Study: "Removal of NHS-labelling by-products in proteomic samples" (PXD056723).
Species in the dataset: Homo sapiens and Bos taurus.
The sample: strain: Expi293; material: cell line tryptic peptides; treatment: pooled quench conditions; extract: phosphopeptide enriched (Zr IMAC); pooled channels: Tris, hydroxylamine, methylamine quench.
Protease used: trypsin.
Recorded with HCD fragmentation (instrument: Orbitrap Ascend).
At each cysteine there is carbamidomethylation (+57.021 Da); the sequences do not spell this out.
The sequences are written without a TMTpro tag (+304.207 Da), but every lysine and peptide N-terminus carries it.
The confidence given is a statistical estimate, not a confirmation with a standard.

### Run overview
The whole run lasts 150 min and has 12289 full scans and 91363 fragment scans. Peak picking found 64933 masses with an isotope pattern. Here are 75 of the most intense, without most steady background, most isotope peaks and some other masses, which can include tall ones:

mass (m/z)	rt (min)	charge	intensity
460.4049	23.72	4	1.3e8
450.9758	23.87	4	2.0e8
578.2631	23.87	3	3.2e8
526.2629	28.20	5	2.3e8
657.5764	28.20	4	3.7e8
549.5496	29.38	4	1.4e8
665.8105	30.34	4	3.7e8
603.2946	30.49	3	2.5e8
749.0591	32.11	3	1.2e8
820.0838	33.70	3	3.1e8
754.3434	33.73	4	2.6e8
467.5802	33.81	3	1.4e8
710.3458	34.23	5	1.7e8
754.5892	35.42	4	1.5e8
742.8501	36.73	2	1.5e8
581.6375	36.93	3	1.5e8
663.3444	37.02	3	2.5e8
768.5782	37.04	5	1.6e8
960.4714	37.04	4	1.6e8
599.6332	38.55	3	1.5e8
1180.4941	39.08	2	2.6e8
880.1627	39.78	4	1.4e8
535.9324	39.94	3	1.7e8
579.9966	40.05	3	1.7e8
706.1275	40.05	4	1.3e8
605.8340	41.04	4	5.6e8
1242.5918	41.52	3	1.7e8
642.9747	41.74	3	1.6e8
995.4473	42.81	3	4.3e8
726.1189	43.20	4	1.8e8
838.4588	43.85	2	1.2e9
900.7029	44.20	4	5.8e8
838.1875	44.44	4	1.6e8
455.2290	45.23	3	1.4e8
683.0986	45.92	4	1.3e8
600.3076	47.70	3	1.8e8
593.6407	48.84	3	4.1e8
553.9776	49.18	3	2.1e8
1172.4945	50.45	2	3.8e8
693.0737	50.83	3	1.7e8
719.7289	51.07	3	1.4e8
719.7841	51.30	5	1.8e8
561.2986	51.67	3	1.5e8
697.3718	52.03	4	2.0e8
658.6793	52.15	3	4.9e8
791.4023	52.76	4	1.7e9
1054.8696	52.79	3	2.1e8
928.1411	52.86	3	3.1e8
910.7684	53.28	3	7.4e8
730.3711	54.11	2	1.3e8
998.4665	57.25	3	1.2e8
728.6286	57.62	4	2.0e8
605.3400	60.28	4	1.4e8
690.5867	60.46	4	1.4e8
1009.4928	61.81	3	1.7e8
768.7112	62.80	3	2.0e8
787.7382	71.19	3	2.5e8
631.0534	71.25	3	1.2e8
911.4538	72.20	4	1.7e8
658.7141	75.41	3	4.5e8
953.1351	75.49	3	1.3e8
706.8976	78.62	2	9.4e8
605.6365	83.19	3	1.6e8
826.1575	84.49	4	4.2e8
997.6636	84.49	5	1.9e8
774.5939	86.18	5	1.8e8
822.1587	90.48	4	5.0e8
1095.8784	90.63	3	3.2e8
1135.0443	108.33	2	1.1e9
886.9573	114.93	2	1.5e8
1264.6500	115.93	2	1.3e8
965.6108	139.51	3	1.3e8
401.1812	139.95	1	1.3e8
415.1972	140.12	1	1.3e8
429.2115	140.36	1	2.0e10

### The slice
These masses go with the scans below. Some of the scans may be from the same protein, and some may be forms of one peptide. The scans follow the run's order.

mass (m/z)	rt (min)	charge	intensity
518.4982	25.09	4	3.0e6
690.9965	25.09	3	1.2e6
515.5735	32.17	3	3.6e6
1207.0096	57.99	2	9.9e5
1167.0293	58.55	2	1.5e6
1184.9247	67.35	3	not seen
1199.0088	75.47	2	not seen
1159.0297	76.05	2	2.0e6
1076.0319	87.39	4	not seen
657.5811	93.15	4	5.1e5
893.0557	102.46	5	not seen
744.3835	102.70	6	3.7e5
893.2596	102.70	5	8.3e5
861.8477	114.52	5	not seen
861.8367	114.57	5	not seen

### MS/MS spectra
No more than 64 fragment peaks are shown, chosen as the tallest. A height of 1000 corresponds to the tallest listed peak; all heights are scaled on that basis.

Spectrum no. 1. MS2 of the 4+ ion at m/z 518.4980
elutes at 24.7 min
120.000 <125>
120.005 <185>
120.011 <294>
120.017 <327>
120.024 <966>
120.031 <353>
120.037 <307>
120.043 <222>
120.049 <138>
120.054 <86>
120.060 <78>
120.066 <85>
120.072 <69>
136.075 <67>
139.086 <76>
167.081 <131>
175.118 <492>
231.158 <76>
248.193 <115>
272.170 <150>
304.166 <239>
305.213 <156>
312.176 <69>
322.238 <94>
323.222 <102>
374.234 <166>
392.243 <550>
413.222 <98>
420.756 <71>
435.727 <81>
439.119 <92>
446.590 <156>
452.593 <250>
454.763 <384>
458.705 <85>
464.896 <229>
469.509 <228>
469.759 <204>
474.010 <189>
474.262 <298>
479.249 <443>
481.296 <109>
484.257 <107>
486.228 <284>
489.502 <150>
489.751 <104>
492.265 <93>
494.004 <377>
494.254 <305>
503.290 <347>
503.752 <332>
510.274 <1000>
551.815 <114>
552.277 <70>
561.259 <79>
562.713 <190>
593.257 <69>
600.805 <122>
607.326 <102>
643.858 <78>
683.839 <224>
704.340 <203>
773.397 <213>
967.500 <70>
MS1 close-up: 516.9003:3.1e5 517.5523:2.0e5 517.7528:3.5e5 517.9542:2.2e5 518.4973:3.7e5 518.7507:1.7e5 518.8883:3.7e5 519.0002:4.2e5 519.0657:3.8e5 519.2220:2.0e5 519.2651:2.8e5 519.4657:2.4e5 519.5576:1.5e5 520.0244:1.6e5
Peptide: SPPPRS[+79.9663]PPPS[+79.9663]PPTHR
Reliability: 0.99
Also possible: nothing close
Ions assigned: y1 at 175.118 | y5(2+) at 304.166 | whole tag at 305.213 | y2 at 312.176 | b1 at 392.243 | y3 at 413.222 | y8-98(2+) at 435.727 | b6-98(2+) at 454.763 | y9-98(2+) at 484.257 | y4-18 at 492.265 | prec-98(4+) at 494.004 | prec-98(4+) M+1 at 494.254 | b7-98(2+) at 503.290 | b6(2+) at 503.752 | y4 at 510.274 | b8-98(2+) at 551.815 | b7(2+) at 552.277 | b8(2+) at 600.805 | y5 at 607.326 | b10-98(2+) at 683.839 | y7-98 at 773.397 | y9-98 at 967.500

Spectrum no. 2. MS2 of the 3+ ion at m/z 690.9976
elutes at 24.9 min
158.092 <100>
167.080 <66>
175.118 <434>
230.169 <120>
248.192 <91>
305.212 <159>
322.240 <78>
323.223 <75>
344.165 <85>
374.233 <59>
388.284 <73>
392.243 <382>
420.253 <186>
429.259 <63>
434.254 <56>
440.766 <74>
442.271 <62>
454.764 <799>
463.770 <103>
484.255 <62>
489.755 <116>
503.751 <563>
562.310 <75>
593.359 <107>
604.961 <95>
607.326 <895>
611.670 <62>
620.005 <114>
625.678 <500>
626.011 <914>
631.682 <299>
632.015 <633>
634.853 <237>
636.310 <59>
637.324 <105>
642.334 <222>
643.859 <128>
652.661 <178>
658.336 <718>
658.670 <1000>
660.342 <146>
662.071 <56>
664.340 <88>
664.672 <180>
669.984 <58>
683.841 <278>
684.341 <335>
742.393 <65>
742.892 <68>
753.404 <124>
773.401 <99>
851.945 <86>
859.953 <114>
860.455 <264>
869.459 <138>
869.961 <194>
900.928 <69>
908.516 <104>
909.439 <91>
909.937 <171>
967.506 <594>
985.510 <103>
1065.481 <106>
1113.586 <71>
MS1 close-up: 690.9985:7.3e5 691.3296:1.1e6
The same neutral mass as scan 1, in a different charge state and at about the same time. Shared peaks include scan 1's b1, b6(2+), y1 and y5.
Peptide: SPPPRS[+79.9663]PPPS[+79.9663]PPTHR
Reliability: 0.90
Also possible: nothing close
Ions assigned: y1-17 at 158.092 | y1 at 175.118 | whole tag at 305.212 | b1 at 392.243 | b5(2+) at 420.253 | b6-98(2+) at 454.764 | y9-98(2+) at 484.255 | b6(2+) at 503.751 | y5 at 607.326 | prec-98(3+) at 658.336 | prec-98(3+) M+1 at 658.670 | b10-98(2+) at 683.841 | b10-98(2+) M+1 at 684.341 | y7-98 at 773.401 | b6-98 at 908.516 | y9-98 at 967.506 | y9 at 1065.481

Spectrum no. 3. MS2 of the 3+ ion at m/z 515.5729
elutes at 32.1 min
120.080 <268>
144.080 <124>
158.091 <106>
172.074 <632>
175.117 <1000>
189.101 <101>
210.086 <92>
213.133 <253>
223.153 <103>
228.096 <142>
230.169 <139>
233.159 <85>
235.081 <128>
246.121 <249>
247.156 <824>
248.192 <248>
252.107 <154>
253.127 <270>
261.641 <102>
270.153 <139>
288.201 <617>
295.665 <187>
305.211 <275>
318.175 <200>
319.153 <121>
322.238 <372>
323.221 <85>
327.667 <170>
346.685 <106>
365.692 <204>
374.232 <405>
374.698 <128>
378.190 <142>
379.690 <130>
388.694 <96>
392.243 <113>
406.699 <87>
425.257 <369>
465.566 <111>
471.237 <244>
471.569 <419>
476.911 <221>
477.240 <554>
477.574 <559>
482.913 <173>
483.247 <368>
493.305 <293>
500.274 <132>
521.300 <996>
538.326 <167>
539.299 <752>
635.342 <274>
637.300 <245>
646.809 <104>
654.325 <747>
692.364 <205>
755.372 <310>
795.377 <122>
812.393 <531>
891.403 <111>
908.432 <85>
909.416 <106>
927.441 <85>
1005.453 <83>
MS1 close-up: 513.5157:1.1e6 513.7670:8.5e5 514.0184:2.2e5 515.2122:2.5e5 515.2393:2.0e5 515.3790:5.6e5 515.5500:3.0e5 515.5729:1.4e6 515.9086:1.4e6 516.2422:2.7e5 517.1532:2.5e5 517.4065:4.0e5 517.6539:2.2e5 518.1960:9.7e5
Peptide: S[+79.9663]FNGTDNHIR
Reliability: 0.99
Also possible: nothing close
Ions assigned: imm(F) at 120.080 | y1-17 at 158.091 | y1 at 175.117 | y3(2+) at 213.133 | internal NH at 252.107 | y4-17(2+) at 261.641 | y4(2+) at 270.153 | y2 at 288.201 | whole tag at 305.211 | y5-17(2+) at 319.153 | y5(2+) at 327.667 | y6(2+) at 378.190 | y7(2+) at 406.699 | y3 at 425.257 | prec-98(3+) at 482.913 | b2-98 at 521.300 | y4 at 539.299 | b3-98 at 635.342 | y5-17 at 637.300 | y5 at 654.325 | b4-98 at 692.364 | y6 at 755.372 | y7 at 812.393 | b6-98 at 908.432 | y8-17 at 909.416

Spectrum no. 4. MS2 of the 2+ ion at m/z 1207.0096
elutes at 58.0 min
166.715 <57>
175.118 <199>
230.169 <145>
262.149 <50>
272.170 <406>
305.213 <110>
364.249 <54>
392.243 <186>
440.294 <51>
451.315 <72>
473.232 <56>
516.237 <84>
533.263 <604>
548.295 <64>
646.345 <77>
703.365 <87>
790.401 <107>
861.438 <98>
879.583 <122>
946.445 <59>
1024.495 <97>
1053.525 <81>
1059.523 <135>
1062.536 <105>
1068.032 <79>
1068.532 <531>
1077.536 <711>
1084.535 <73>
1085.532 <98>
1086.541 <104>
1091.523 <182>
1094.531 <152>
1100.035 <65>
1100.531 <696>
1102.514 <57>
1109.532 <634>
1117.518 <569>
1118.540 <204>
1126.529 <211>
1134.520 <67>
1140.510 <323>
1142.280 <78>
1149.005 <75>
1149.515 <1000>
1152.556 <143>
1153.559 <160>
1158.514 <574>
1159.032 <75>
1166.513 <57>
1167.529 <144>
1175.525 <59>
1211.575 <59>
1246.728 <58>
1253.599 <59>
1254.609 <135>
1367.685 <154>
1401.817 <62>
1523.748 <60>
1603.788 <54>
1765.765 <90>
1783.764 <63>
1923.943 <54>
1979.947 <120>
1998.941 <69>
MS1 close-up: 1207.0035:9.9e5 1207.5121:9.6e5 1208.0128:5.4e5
Peptide: SSS[+79.9663]M[+15.9949]S[+79.9663]SLTGAYASGIPSSSR
Reliability: 0.25
Also possible: SSS[+79.9663]M[+15.9949]SS[+79.9663]LTGAYASGIPSSSR (0.25); SS[+79.9663]SM[+15.9949]S[+79.9663]SLTGAYASGIPSSSR (0.20); SS[+79.9663]SM[+15.9949]SS[+79.9663]LTGAYASGIPSSSR (0.20)
Ions assigned for the first candidate: y1 at 175.118 | y2 at 262.149 | whole tag at 305.213 | a1 at 364.249 | b1 at 392.243 | y5-17 at 516.237 | y5 at 533.263 | b3-98 at 548.295 | y6 at 646.345 | y7 at 703.365 | y8 at 790.401 | y9 at 861.438 | y10 at 1024.495 | y12 at 1152.556 | y12 M+1 at 1153.559 | y13 at 1253.599

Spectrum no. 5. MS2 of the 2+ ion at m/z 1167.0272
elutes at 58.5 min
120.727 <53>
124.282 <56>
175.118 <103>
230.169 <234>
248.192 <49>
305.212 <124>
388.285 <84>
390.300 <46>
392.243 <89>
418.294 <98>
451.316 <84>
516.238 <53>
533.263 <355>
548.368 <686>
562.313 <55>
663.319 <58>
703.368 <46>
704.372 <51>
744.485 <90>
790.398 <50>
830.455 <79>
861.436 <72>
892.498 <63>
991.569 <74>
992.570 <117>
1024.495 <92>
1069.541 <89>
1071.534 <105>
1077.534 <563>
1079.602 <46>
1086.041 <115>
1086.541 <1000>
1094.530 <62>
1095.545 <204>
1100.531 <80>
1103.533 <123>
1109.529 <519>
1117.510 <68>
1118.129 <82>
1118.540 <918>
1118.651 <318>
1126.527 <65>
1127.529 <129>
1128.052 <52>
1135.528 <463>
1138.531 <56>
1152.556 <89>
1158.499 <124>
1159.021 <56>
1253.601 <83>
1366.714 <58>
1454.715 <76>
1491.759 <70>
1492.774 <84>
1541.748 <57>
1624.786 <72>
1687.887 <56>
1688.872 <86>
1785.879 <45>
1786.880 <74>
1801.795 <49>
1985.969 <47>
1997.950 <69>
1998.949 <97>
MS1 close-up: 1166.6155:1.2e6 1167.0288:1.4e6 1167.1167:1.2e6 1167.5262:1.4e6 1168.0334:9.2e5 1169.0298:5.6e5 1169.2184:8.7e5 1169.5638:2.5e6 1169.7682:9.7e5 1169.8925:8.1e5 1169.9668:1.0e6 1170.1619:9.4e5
Peptide: SS[+79.9663]SM[+15.9949]SSLTGAYASGIPSSSR
Reliability: 0.30
Also possible: SSS[+79.9663]M[+15.9949]SSLTGAYASGIPSSSR (0.25); SSSM[+15.9949]S[+79.9663]SLTGAYASGIPSSSR (0.25); SSSM[+15.9949]SS[+79.9663]LTGAYASGIPSSSR (0.15)
Ions assigned for the first candidate: y1 at 175.118 | whole tag at 305.212 | b1 at 392.243 | y5-17 at 516.238 | y5 at 533.263 | y7 at 703.368 | y8 at 790.398 | y9 at 861.436 | y10 at 1024.495 | y11-18 at 1077.534 | y11 at 1095.545 | y12-17 at 1135.528 | y12 at 1152.556 | y13 at 1253.601

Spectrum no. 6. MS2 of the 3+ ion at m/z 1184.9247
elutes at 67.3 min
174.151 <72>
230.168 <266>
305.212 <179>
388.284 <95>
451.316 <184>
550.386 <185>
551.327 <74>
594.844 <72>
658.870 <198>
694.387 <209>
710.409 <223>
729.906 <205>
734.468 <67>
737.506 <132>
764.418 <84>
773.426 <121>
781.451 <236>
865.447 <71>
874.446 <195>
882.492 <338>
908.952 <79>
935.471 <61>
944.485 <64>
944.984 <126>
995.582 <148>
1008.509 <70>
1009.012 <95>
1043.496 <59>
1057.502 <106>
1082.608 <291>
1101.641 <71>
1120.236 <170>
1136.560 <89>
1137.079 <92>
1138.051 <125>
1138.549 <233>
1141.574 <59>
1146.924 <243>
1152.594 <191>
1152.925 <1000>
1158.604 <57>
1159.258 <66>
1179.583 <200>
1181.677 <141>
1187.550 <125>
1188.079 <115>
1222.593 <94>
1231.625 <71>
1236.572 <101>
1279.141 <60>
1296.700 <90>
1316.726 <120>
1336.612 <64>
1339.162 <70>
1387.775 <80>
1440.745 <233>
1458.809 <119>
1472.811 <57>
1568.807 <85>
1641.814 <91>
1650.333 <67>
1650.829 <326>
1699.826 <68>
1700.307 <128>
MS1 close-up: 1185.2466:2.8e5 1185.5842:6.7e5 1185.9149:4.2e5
Peptide: no reliable match

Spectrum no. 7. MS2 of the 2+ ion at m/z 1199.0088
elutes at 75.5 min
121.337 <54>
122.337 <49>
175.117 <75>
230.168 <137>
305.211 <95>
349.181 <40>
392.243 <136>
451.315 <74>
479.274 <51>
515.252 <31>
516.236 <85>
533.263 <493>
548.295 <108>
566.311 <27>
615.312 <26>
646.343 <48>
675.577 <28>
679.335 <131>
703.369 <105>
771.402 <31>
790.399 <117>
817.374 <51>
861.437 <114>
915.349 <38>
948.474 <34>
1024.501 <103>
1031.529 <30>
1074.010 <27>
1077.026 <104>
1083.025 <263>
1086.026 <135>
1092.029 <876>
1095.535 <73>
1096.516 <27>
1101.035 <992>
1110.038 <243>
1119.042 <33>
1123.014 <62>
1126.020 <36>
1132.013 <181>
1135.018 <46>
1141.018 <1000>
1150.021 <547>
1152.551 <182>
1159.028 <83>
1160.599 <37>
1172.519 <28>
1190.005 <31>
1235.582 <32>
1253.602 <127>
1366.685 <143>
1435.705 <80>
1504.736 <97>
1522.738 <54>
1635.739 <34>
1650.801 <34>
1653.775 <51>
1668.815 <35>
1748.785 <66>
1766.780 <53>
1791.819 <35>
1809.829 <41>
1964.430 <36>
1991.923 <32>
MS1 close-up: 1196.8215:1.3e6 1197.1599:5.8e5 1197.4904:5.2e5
Peptide: SSS[+79.9663]MSS[+79.9663]LTGAYASGIPSSSR
Reliability: 0.80
Also possible: SSS[+79.9663]MS[+79.9663]SLTGAYASGIPSSSR (0.15)
Ions assigned for the first candidate: y1 at 175.117 | whole tag at 305.211 | y3 at 349.181 | b1 at 392.243 | b2 at 479.274 | y5-18 at 515.252 | y5-17 at 516.236 | y5 at 533.263 | b3-98 at 548.295 | y6 at 646.343 | b4-98 at 679.335 | y7 at 703.369 | y8 at 790.399 | y9 at 861.437 | y10 at 1024.501 | y11 at 1095.535 | prec-98(2+) at 1150.021 | y12 at 1152.551 | prec-18(2+) at 1190.005 | y13-18 at 1235.582 | y13 at 1253.602 | y14 at 1366.685 | y15-98 at 1435.705 | y16-98 at 1522.738 | y17-98 at 1653.775 | b15-98 at 1766.780

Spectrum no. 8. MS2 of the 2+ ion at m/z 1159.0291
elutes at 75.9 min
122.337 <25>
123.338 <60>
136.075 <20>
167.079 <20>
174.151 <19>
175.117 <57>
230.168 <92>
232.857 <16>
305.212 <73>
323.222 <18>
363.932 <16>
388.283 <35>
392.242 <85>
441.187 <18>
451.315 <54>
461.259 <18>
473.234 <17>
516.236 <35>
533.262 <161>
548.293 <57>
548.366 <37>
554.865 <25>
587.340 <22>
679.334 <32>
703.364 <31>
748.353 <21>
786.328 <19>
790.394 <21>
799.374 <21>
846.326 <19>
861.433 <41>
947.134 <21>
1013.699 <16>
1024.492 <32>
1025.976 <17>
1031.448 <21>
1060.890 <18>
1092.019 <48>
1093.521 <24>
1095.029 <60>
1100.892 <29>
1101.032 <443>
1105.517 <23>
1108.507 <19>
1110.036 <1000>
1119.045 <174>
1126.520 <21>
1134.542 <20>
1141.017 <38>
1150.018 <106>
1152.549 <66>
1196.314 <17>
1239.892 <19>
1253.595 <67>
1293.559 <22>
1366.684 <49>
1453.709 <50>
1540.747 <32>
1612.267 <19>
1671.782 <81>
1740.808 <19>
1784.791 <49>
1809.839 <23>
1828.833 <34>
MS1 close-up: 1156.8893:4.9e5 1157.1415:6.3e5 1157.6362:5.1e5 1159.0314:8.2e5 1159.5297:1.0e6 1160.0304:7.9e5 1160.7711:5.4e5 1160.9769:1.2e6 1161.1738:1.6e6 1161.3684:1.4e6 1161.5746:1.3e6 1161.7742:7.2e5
Peptide: SSS[+79.9663]MSSLTGAYASGIPSSSR
Reliability: 0.70
Also possible: SS[+79.9663]SMSSLTGAYASGIPSSSR (0.25)
Ions assigned for the first candidate: imm(Y) at 136.075 | y1 at 175.117 | whole tag at 305.212 | b1 at 392.242 | b2-18 at 461.259 | y5-17 at 516.236 | y5 at 533.262 | b3-98 at 548.293 | b4-98 at 679.334 | y7 at 703.364 | y8 at 790.394 | b5-18 at 846.326 | y9 at 861.433 | y10 at 1024.492 | prec-98(2+) at 1110.036 | y12-18 at 1134.542 | prec-18(2+) at 1150.018 | y12 at 1152.549 | y13 at 1253.595 | b10 at 1293.559 | y14 at 1366.684 | y15 at 1453.709 | y16 at 1540.747 | y17 at 1671.782 | y18-98 at 1740.808 | b15 at 1784.791

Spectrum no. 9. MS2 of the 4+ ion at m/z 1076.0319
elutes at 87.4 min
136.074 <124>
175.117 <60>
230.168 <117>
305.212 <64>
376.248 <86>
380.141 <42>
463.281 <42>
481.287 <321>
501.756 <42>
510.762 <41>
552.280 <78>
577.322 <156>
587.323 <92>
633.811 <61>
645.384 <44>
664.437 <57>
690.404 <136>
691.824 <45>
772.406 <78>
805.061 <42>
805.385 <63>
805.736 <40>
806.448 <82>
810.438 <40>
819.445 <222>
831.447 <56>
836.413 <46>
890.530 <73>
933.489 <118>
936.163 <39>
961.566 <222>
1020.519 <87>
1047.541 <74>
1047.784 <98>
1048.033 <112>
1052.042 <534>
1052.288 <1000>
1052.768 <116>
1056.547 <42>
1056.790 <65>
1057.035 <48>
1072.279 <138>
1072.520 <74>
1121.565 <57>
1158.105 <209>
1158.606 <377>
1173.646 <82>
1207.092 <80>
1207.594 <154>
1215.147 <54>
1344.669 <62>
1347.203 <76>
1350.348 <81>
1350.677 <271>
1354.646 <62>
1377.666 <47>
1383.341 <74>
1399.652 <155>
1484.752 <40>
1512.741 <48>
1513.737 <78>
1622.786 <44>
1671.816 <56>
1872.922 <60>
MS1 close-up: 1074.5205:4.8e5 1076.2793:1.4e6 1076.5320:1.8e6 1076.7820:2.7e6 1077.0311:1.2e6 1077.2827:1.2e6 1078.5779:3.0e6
Peptide: no reliable match

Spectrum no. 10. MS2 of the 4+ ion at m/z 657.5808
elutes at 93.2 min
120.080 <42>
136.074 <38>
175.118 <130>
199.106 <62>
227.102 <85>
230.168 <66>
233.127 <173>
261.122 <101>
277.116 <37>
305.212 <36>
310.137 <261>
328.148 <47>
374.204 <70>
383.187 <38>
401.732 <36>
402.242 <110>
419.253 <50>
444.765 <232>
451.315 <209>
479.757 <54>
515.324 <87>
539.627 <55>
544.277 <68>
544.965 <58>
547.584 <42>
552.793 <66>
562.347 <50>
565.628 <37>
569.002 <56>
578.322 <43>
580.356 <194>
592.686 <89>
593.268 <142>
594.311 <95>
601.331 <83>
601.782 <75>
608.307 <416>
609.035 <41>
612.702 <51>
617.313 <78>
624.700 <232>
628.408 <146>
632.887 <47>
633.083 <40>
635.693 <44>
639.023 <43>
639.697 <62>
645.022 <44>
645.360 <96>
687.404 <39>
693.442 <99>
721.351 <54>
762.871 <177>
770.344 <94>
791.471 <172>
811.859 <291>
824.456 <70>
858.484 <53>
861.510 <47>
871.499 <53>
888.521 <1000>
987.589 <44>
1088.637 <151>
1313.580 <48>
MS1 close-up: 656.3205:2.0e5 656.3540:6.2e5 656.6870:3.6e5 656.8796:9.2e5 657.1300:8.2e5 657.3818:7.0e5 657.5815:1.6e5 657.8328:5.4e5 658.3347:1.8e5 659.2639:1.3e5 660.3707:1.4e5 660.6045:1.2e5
Peptide: RHS[+79.9663]YAGEQPETVPYLLLNR
Reliability: 0.99
Also possible: nothing close
Ions assigned: imm(Y) at 136.074 | y1 at 175.118 | internal PE-28 at 199.106 | internal PE at 227.102 | internal PY-28 at 233.127 | internal PY at 261.122 | whole tag at 305.212 | internal PET-18 at 310.137 | internal PET at 328.148 | internal PYL at 374.204 | b3(2+) at 383.187 | y3 at 402.242 | y7(2+) at 444.765 | b6-98(2+) at 479.757 | y4 at 515.324 | b7-98(2+) at 544.277 | b11(3+) at 547.584 | b2-18 at 580.356 | b7(2+) at 593.268 | b8-98(2+) at 608.307 | y5 at 628.408 | prec-98(4+) at 633.083 | b10-98(2+) at 721.351 | b10(2+) at 770.344 | y6 at 791.471 | b11-18(2+) at 811.859 | y7-17 at 871.499 | y7 at 888.521 | y8 at 987.589 | y9 at 1088.637 | b8 at 1313.580

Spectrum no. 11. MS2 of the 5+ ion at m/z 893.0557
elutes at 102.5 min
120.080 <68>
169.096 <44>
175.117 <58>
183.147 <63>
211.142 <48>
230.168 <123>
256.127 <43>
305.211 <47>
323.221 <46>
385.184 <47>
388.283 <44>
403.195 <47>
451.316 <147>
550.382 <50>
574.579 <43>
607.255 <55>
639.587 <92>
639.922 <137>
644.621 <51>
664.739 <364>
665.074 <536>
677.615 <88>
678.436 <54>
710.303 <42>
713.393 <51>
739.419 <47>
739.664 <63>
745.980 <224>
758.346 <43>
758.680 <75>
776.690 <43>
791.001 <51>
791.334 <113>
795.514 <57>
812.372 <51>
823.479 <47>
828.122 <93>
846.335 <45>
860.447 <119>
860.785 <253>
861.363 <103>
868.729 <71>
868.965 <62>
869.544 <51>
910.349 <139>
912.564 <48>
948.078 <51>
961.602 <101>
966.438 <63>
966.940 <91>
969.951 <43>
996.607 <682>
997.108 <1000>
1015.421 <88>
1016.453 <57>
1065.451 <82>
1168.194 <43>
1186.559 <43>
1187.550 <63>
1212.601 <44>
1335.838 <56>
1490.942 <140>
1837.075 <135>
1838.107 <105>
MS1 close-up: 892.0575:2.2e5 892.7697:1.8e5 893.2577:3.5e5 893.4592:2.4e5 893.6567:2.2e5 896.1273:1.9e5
Peptide: RHDS[+79.9663]SGSGHS[+79.9663]AFEPLVANGVPASFVPKPGSLKR
Reliability: 0.15
Also possible: RHDS[+79.9663]SGS[+79.9663]GHSAFEPLVANGVPASFVPKPGSLKR (0.15); RHDSS[+79.9663]GSGHS[+79.9663]AFEPLVANGVPASFVPKPGSLKR (0.15); RHDS[+79.9663]S[+79.9663]GSGHSAFEPLVANGVPASFVPKPGSLKR (0.15)
Ions assigned for the first candidate: imm(F) at 120.080 | y1 at 175.117 | internal PAS at 256.127 | whole tag at 305.211 | internal PASF at 403.195 | b14(3+) at 639.587 | b14(3+) M+1 at 639.922 | y13(3+) at 664.739 | y13(3+) M+1 at 665.074 | b16(3+) at 710.303 | b3 at 713.393 | y8(2+) at 745.980 | b19(3+) at 791.001 | b19(3+) M+1 at 791.334 | y9(2+) at 795.514 | b13-98(2+) at 861.363 | b13(2+) at 910.349 | y11(2+) at 912.564 | y12(2+) at 948.078 | y6 at 961.602 | b15-98(2+) at 966.438 | b15-98(2+) M+1 at 966.940 | y13(2+) at 996.607 | y13(2+) M+1 at 997.108 | b15(2+) at 1015.421 | b20-98(2+) at 1186.559 | y8 at 1490.942

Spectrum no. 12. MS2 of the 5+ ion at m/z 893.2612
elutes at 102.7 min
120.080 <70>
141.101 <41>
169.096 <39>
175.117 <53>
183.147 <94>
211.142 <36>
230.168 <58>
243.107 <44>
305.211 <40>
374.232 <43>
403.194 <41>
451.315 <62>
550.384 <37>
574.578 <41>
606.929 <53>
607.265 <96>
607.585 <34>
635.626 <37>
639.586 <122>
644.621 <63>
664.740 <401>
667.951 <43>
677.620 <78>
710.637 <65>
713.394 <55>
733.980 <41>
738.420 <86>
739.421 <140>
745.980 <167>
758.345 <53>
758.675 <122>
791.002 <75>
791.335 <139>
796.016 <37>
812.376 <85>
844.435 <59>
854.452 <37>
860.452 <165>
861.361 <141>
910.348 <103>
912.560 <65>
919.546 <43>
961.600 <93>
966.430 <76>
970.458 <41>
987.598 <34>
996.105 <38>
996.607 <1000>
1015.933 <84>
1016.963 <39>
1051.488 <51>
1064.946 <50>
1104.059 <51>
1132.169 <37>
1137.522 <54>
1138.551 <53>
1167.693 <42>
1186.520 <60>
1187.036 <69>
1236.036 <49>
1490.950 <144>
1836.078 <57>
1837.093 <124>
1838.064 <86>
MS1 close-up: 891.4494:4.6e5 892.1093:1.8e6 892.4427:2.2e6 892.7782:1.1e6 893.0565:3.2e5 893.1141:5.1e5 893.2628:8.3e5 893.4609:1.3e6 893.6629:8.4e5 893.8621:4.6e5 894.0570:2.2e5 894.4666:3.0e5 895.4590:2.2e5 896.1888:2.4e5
Peptide: RHDS[+79.9663]S[+79.9663]GSGHSAFEPLVAN[+0.9840]GVPASFVPKPGSLKR
Reliability: 0.45
Also possible: RHDS[+79.9663]SGSGHS[+79.9663]AFEPLVANGVPASFVPKPGSLKR as its M+1 isotope (0.10); RHDSS[+79.9663]GSGHS[+79.9663]AFEPLVANGVPASFVPKPGSLKR as its M+1 isotope (0.10); RHDS[+79.9663]SGS[+79.9663]GHSAFEPLVANGVPASFVPKPGSLKR as its M+1 isotope (0.05)
Ions assigned for the first candidate: imm(F) at 120.080 | internal PA-28 at 141.101 | internal PA at 169.096 | y1 at 175.117 | internal PL-28 at 183.147 | internal PL at 211.142 | whole tag at 305.211 | internal PASF at 403.194 | b14(3+) at 639.586 | y13(3+) at 664.740 | b3 at 713.394 | b17(3+) at 733.980 | y8(2+) at 745.980 | b19(3+) at 791.335 | b13-98(2+) at 861.361 | b13(2+) at 910.348 | y11(2+) at 912.560 | y6 at 961.600 | b15-98(2+) at 966.430 | y13-18(2+) at 987.598 | y13(2+) at 996.607 | b17-98(2+) at 1051.488 | b16(2+) at 1064.946 | y16(2+) at 1132.169 | b19-98(2+) at 1137.522 | y17(2+) at 1167.693 | b20-98(2+) at 1187.036 | b20(2+) at 1236.036 | y8 at 1490.950

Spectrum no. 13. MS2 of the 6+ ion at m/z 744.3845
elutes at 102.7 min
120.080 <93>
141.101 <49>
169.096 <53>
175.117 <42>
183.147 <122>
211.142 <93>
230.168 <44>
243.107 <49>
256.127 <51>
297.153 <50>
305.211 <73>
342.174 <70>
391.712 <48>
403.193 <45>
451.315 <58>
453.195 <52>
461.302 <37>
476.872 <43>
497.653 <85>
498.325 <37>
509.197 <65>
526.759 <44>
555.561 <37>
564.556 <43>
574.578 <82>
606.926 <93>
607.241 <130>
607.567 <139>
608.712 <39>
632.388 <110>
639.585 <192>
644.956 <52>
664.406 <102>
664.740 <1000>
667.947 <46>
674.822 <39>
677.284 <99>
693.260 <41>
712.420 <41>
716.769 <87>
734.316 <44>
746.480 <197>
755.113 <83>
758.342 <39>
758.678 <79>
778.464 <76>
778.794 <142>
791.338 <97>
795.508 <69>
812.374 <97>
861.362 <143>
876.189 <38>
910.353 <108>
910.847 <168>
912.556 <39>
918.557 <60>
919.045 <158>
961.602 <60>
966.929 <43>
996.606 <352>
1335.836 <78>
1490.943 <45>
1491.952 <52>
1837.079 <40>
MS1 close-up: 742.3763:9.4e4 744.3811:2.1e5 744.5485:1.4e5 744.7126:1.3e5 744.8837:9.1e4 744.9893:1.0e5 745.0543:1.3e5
Peptide: RHDS[+79.9663]SGS[+79.9663]GHSAFEPLVANGVPASFVPKPGSLKR
Reliability: 0.45
Also possible: RHDS[+79.9663]S[+79.9663]GSGHSAFEPLVANGVPASFVPKPGSLKR (0.30); RHDS[+79.9663]SGSGHS[+79.9663]AFEPLVANGVPASFVPKPGSLKR (0.05)
Ions assigned for the first candidate: imm(F) at 120.080 | internal PA-28 at 141.101 | internal PA at 169.096 | y1 at 175.117 | internal PL-28 at 183.147 | internal PL at 211.142 | internal ANG at 243.107 | internal PAS at 256.127 | whole tag at 305.211 | internal VANG at 342.174 | b4-98(2+) at 391.712 | internal PASF at 403.193 | b1 at 461.302 | y8(3+) at 497.653 | b13(3+) at 607.241 | y11(3+) at 608.712 | y12(3+) at 632.388 | b14(3+) at 639.585 | y13(3+) at 664.740 | b15(3+) at 677.284 | b9(2+) at 693.260 | y15(3+) at 716.769 | y17(3+) at 778.464 | y17(3+) M+1 at 778.794 | y9(2+) at 795.508 | b13-98(2+) at 861.362 | b13(2+) at 910.353 | b13(2+) M+1 at 910.847 | y11(2+) at 912.556 | y6 at 961.602 | y13(2+) at 996.606 | y8 at 1490.943 | y8 M+1 at 1491.952

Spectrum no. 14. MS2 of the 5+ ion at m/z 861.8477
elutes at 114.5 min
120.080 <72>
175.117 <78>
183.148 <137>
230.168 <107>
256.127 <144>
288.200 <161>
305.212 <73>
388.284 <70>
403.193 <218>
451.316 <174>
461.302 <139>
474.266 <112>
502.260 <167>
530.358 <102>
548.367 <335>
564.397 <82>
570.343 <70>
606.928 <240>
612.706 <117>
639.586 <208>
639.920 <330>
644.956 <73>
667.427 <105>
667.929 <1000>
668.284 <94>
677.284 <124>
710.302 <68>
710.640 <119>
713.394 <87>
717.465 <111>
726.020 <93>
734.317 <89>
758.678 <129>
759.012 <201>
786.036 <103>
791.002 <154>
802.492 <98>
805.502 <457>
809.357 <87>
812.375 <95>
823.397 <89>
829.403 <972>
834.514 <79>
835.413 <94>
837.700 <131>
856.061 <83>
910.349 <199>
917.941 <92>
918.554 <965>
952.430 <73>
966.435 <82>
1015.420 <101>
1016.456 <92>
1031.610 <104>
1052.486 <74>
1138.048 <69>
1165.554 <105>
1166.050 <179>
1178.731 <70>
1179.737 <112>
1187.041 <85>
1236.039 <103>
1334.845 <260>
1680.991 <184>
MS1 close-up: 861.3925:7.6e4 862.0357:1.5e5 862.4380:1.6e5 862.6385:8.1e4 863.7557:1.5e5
Peptide: RHDSSGS[+79.9663]GHS[+79.9663]AFEPLVANGVPASFVPKPGSLK
Reliability: 0.25
Also possible: RHDSS[+79.9663]GSGHS[+79.9663]AFEPLVANGVPASFVPKPGSLK (0.15); RHDSS[+79.9663]GS[+79.9663]GHSAFEPLVANGVPASFVPKPGSLK (0.15); RHDS[+79.9663]SGSGHS[+79.9663]AFEPLVANGVPASFVPKPGSLK (0.15)
Ions assigned for the first candidate: imm(F) at 120.080 | internal PAS at 256.127 | whole tag at 305.212 | internal PASF at 403.193 | y1 at 451.316 | internal PASFV at 502.260 | internal PK at 530.358 | y2 at 564.397 | y12(3+) at 612.706 | b14(3+) at 639.586 | b14(3+) M+1 at 639.920 | y7(2+) at 667.929 | b15(3+) at 677.284 | b16(3+) at 710.302 | b16(3+) M+1 at 710.640 | b3 at 713.394 | y8(2+) at 717.465 | y9(2+) at 791.002 | y5 at 805.502 | y10(2+) at 834.514 | b13(2+) at 910.349 | y12(2+) at 918.554 | b15-98(2+) at 966.435 | b15(2+) at 1015.420 | y7 at 1334.845

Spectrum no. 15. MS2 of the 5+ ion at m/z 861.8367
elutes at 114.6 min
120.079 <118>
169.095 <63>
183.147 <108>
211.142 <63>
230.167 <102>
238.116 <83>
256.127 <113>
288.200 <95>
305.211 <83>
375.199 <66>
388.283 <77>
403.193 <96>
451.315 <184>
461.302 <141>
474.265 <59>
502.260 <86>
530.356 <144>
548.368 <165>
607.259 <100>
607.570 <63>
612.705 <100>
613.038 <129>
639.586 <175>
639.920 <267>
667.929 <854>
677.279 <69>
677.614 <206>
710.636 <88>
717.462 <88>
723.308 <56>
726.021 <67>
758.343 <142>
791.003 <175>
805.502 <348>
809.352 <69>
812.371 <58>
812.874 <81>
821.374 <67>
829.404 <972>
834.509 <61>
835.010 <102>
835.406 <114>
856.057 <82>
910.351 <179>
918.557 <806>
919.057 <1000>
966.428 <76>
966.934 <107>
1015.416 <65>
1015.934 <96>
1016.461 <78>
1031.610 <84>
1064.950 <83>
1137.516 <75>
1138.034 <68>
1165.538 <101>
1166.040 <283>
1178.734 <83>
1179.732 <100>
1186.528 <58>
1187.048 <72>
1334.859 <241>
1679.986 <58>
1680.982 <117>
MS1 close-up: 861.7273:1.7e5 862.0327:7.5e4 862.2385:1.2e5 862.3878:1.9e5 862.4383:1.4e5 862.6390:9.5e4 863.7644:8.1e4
Peptide: RHDSSGS[+79.9663]GHS[+79.9663]AFEPLVANGVPASFVPKPGSLK
Reliability: 0.20
Also possible: RHDSS[+79.9663]GS[+79.9663]GHSAFEPLVANGVPASFVPKPGSLK (0.15); RHDSS[+79.9663]GSGHS[+79.9663]AFEPLVANGVPASFVPKPGSLK (0.15); RHDS[+79.9663]SGS[+79.9663]GHSAFEPLVANGVPASFVPKPGSLK (0.15)
Ions assigned for the first candidate: imm(F) at 120.079 | internal PAS-18 at 238.116 | internal PAS at 256.127 | whole tag at 305.211 | internal PASF at 403.193 | y1 at 451.315 | internal PASFV at 502.260 | y12(3+) at 612.705 | y12(3+) M+1 at 613.038 | b14(3+) at 639.586 | b14(3+) M+1 at 639.920 | y7(2+) at 667.929 | b15(3+) at 677.279 | y8(2+) at 717.462 | b11-98(2+) at 723.308 | y9(2+) at 791.003 | y5 at 805.502 | y10(2+) at 834.509 | y10(2+) M+1 at 835.010 | b13(2+) at 910.351 | y12(2+) at 918.557 | y12(2+) M+1 at 919.057 | b15-98(2+) at 966.428 | b15-98(2+) M+1 at 966.934 | b15(2+) at 1015.416 | b16(2+) at 1064.950 | y7 at 1334.859

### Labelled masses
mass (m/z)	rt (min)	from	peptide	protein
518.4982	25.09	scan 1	SPPPRS[+79.9663]PPPS[+79.9663]PPTHR	POM121
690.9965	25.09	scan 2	SPPPRS[+79.9663]PPPS[+79.9663]PPTHR	POM121
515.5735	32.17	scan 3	S[+79.9663]FNGTDNHIR	FAM83B
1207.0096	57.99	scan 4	SSS[+79.9663]M[+15.9949]S[+79.9663]SLTGAYASGIPSSSR (site uncertain)	POM121
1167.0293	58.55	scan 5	SS[+79.9663]SM[+15.9949]SSLTGAYASGIPSSSR (site uncertain)	POM121
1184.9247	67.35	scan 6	unassigned	-
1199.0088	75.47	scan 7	SSS[+79.9663]MSS[+79.9663]LTGAYASGIPSSSR (site uncertain)	POM121
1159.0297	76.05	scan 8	SSS[+79.9663]MSSLTGAYASGIPSSSR (site uncertain)	POM121
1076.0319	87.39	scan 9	unassigned	-
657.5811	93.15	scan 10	RHS[+79.9663]YAGEQPETVPYLLLNR	FAM83B
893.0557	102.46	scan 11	RHDS[+79.9663]SGSGHS[+79.9663]AFEPLVANGVPASFVPKPGSLKR (only a guess)	POM121, if the peptide is right
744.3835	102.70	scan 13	RHDS[+79.9663]SGS[+79.9663]GHSAFEPLVANGVPASFVPKPGSLKR (site uncertain)	POM121
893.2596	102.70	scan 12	RHDS[+79.9663]S[+79.9663]GSGHSAFEPLVAN[+0.9840]GVPASFVPKPGSLKR (only a guess)	POM121, if the peptide is right
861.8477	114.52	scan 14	RHDSSGS[+79.9663]GHS[+79.9663]AFEPLVANGVPASFVPKPGSLK (only a guess)	POM121, if the peptide is right
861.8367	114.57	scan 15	RHDSSGS[+79.9663]GHS[+79.9663]AFEPLVANGVPASFVPKPGSLK (only a guess)	POM121, if the peptide is right

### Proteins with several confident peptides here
- Scans 1, 2, 4, 5, 7, 8 and 13: 3 peptides of Nuclear envelope pore membrane protein POM 121 (POM121, Q96HA1). These scans cover residues 179-193, 342-374 and 391-410 of its 1249 residues. Scans 11, 12, 14 and 15 may belong here too.
- Scans 3 and 10: 2 peptides of Protein FAM83B (FAM83B, Q5T0W9). These scans cover residues 386-404 and 466-475 of its 1011 residues.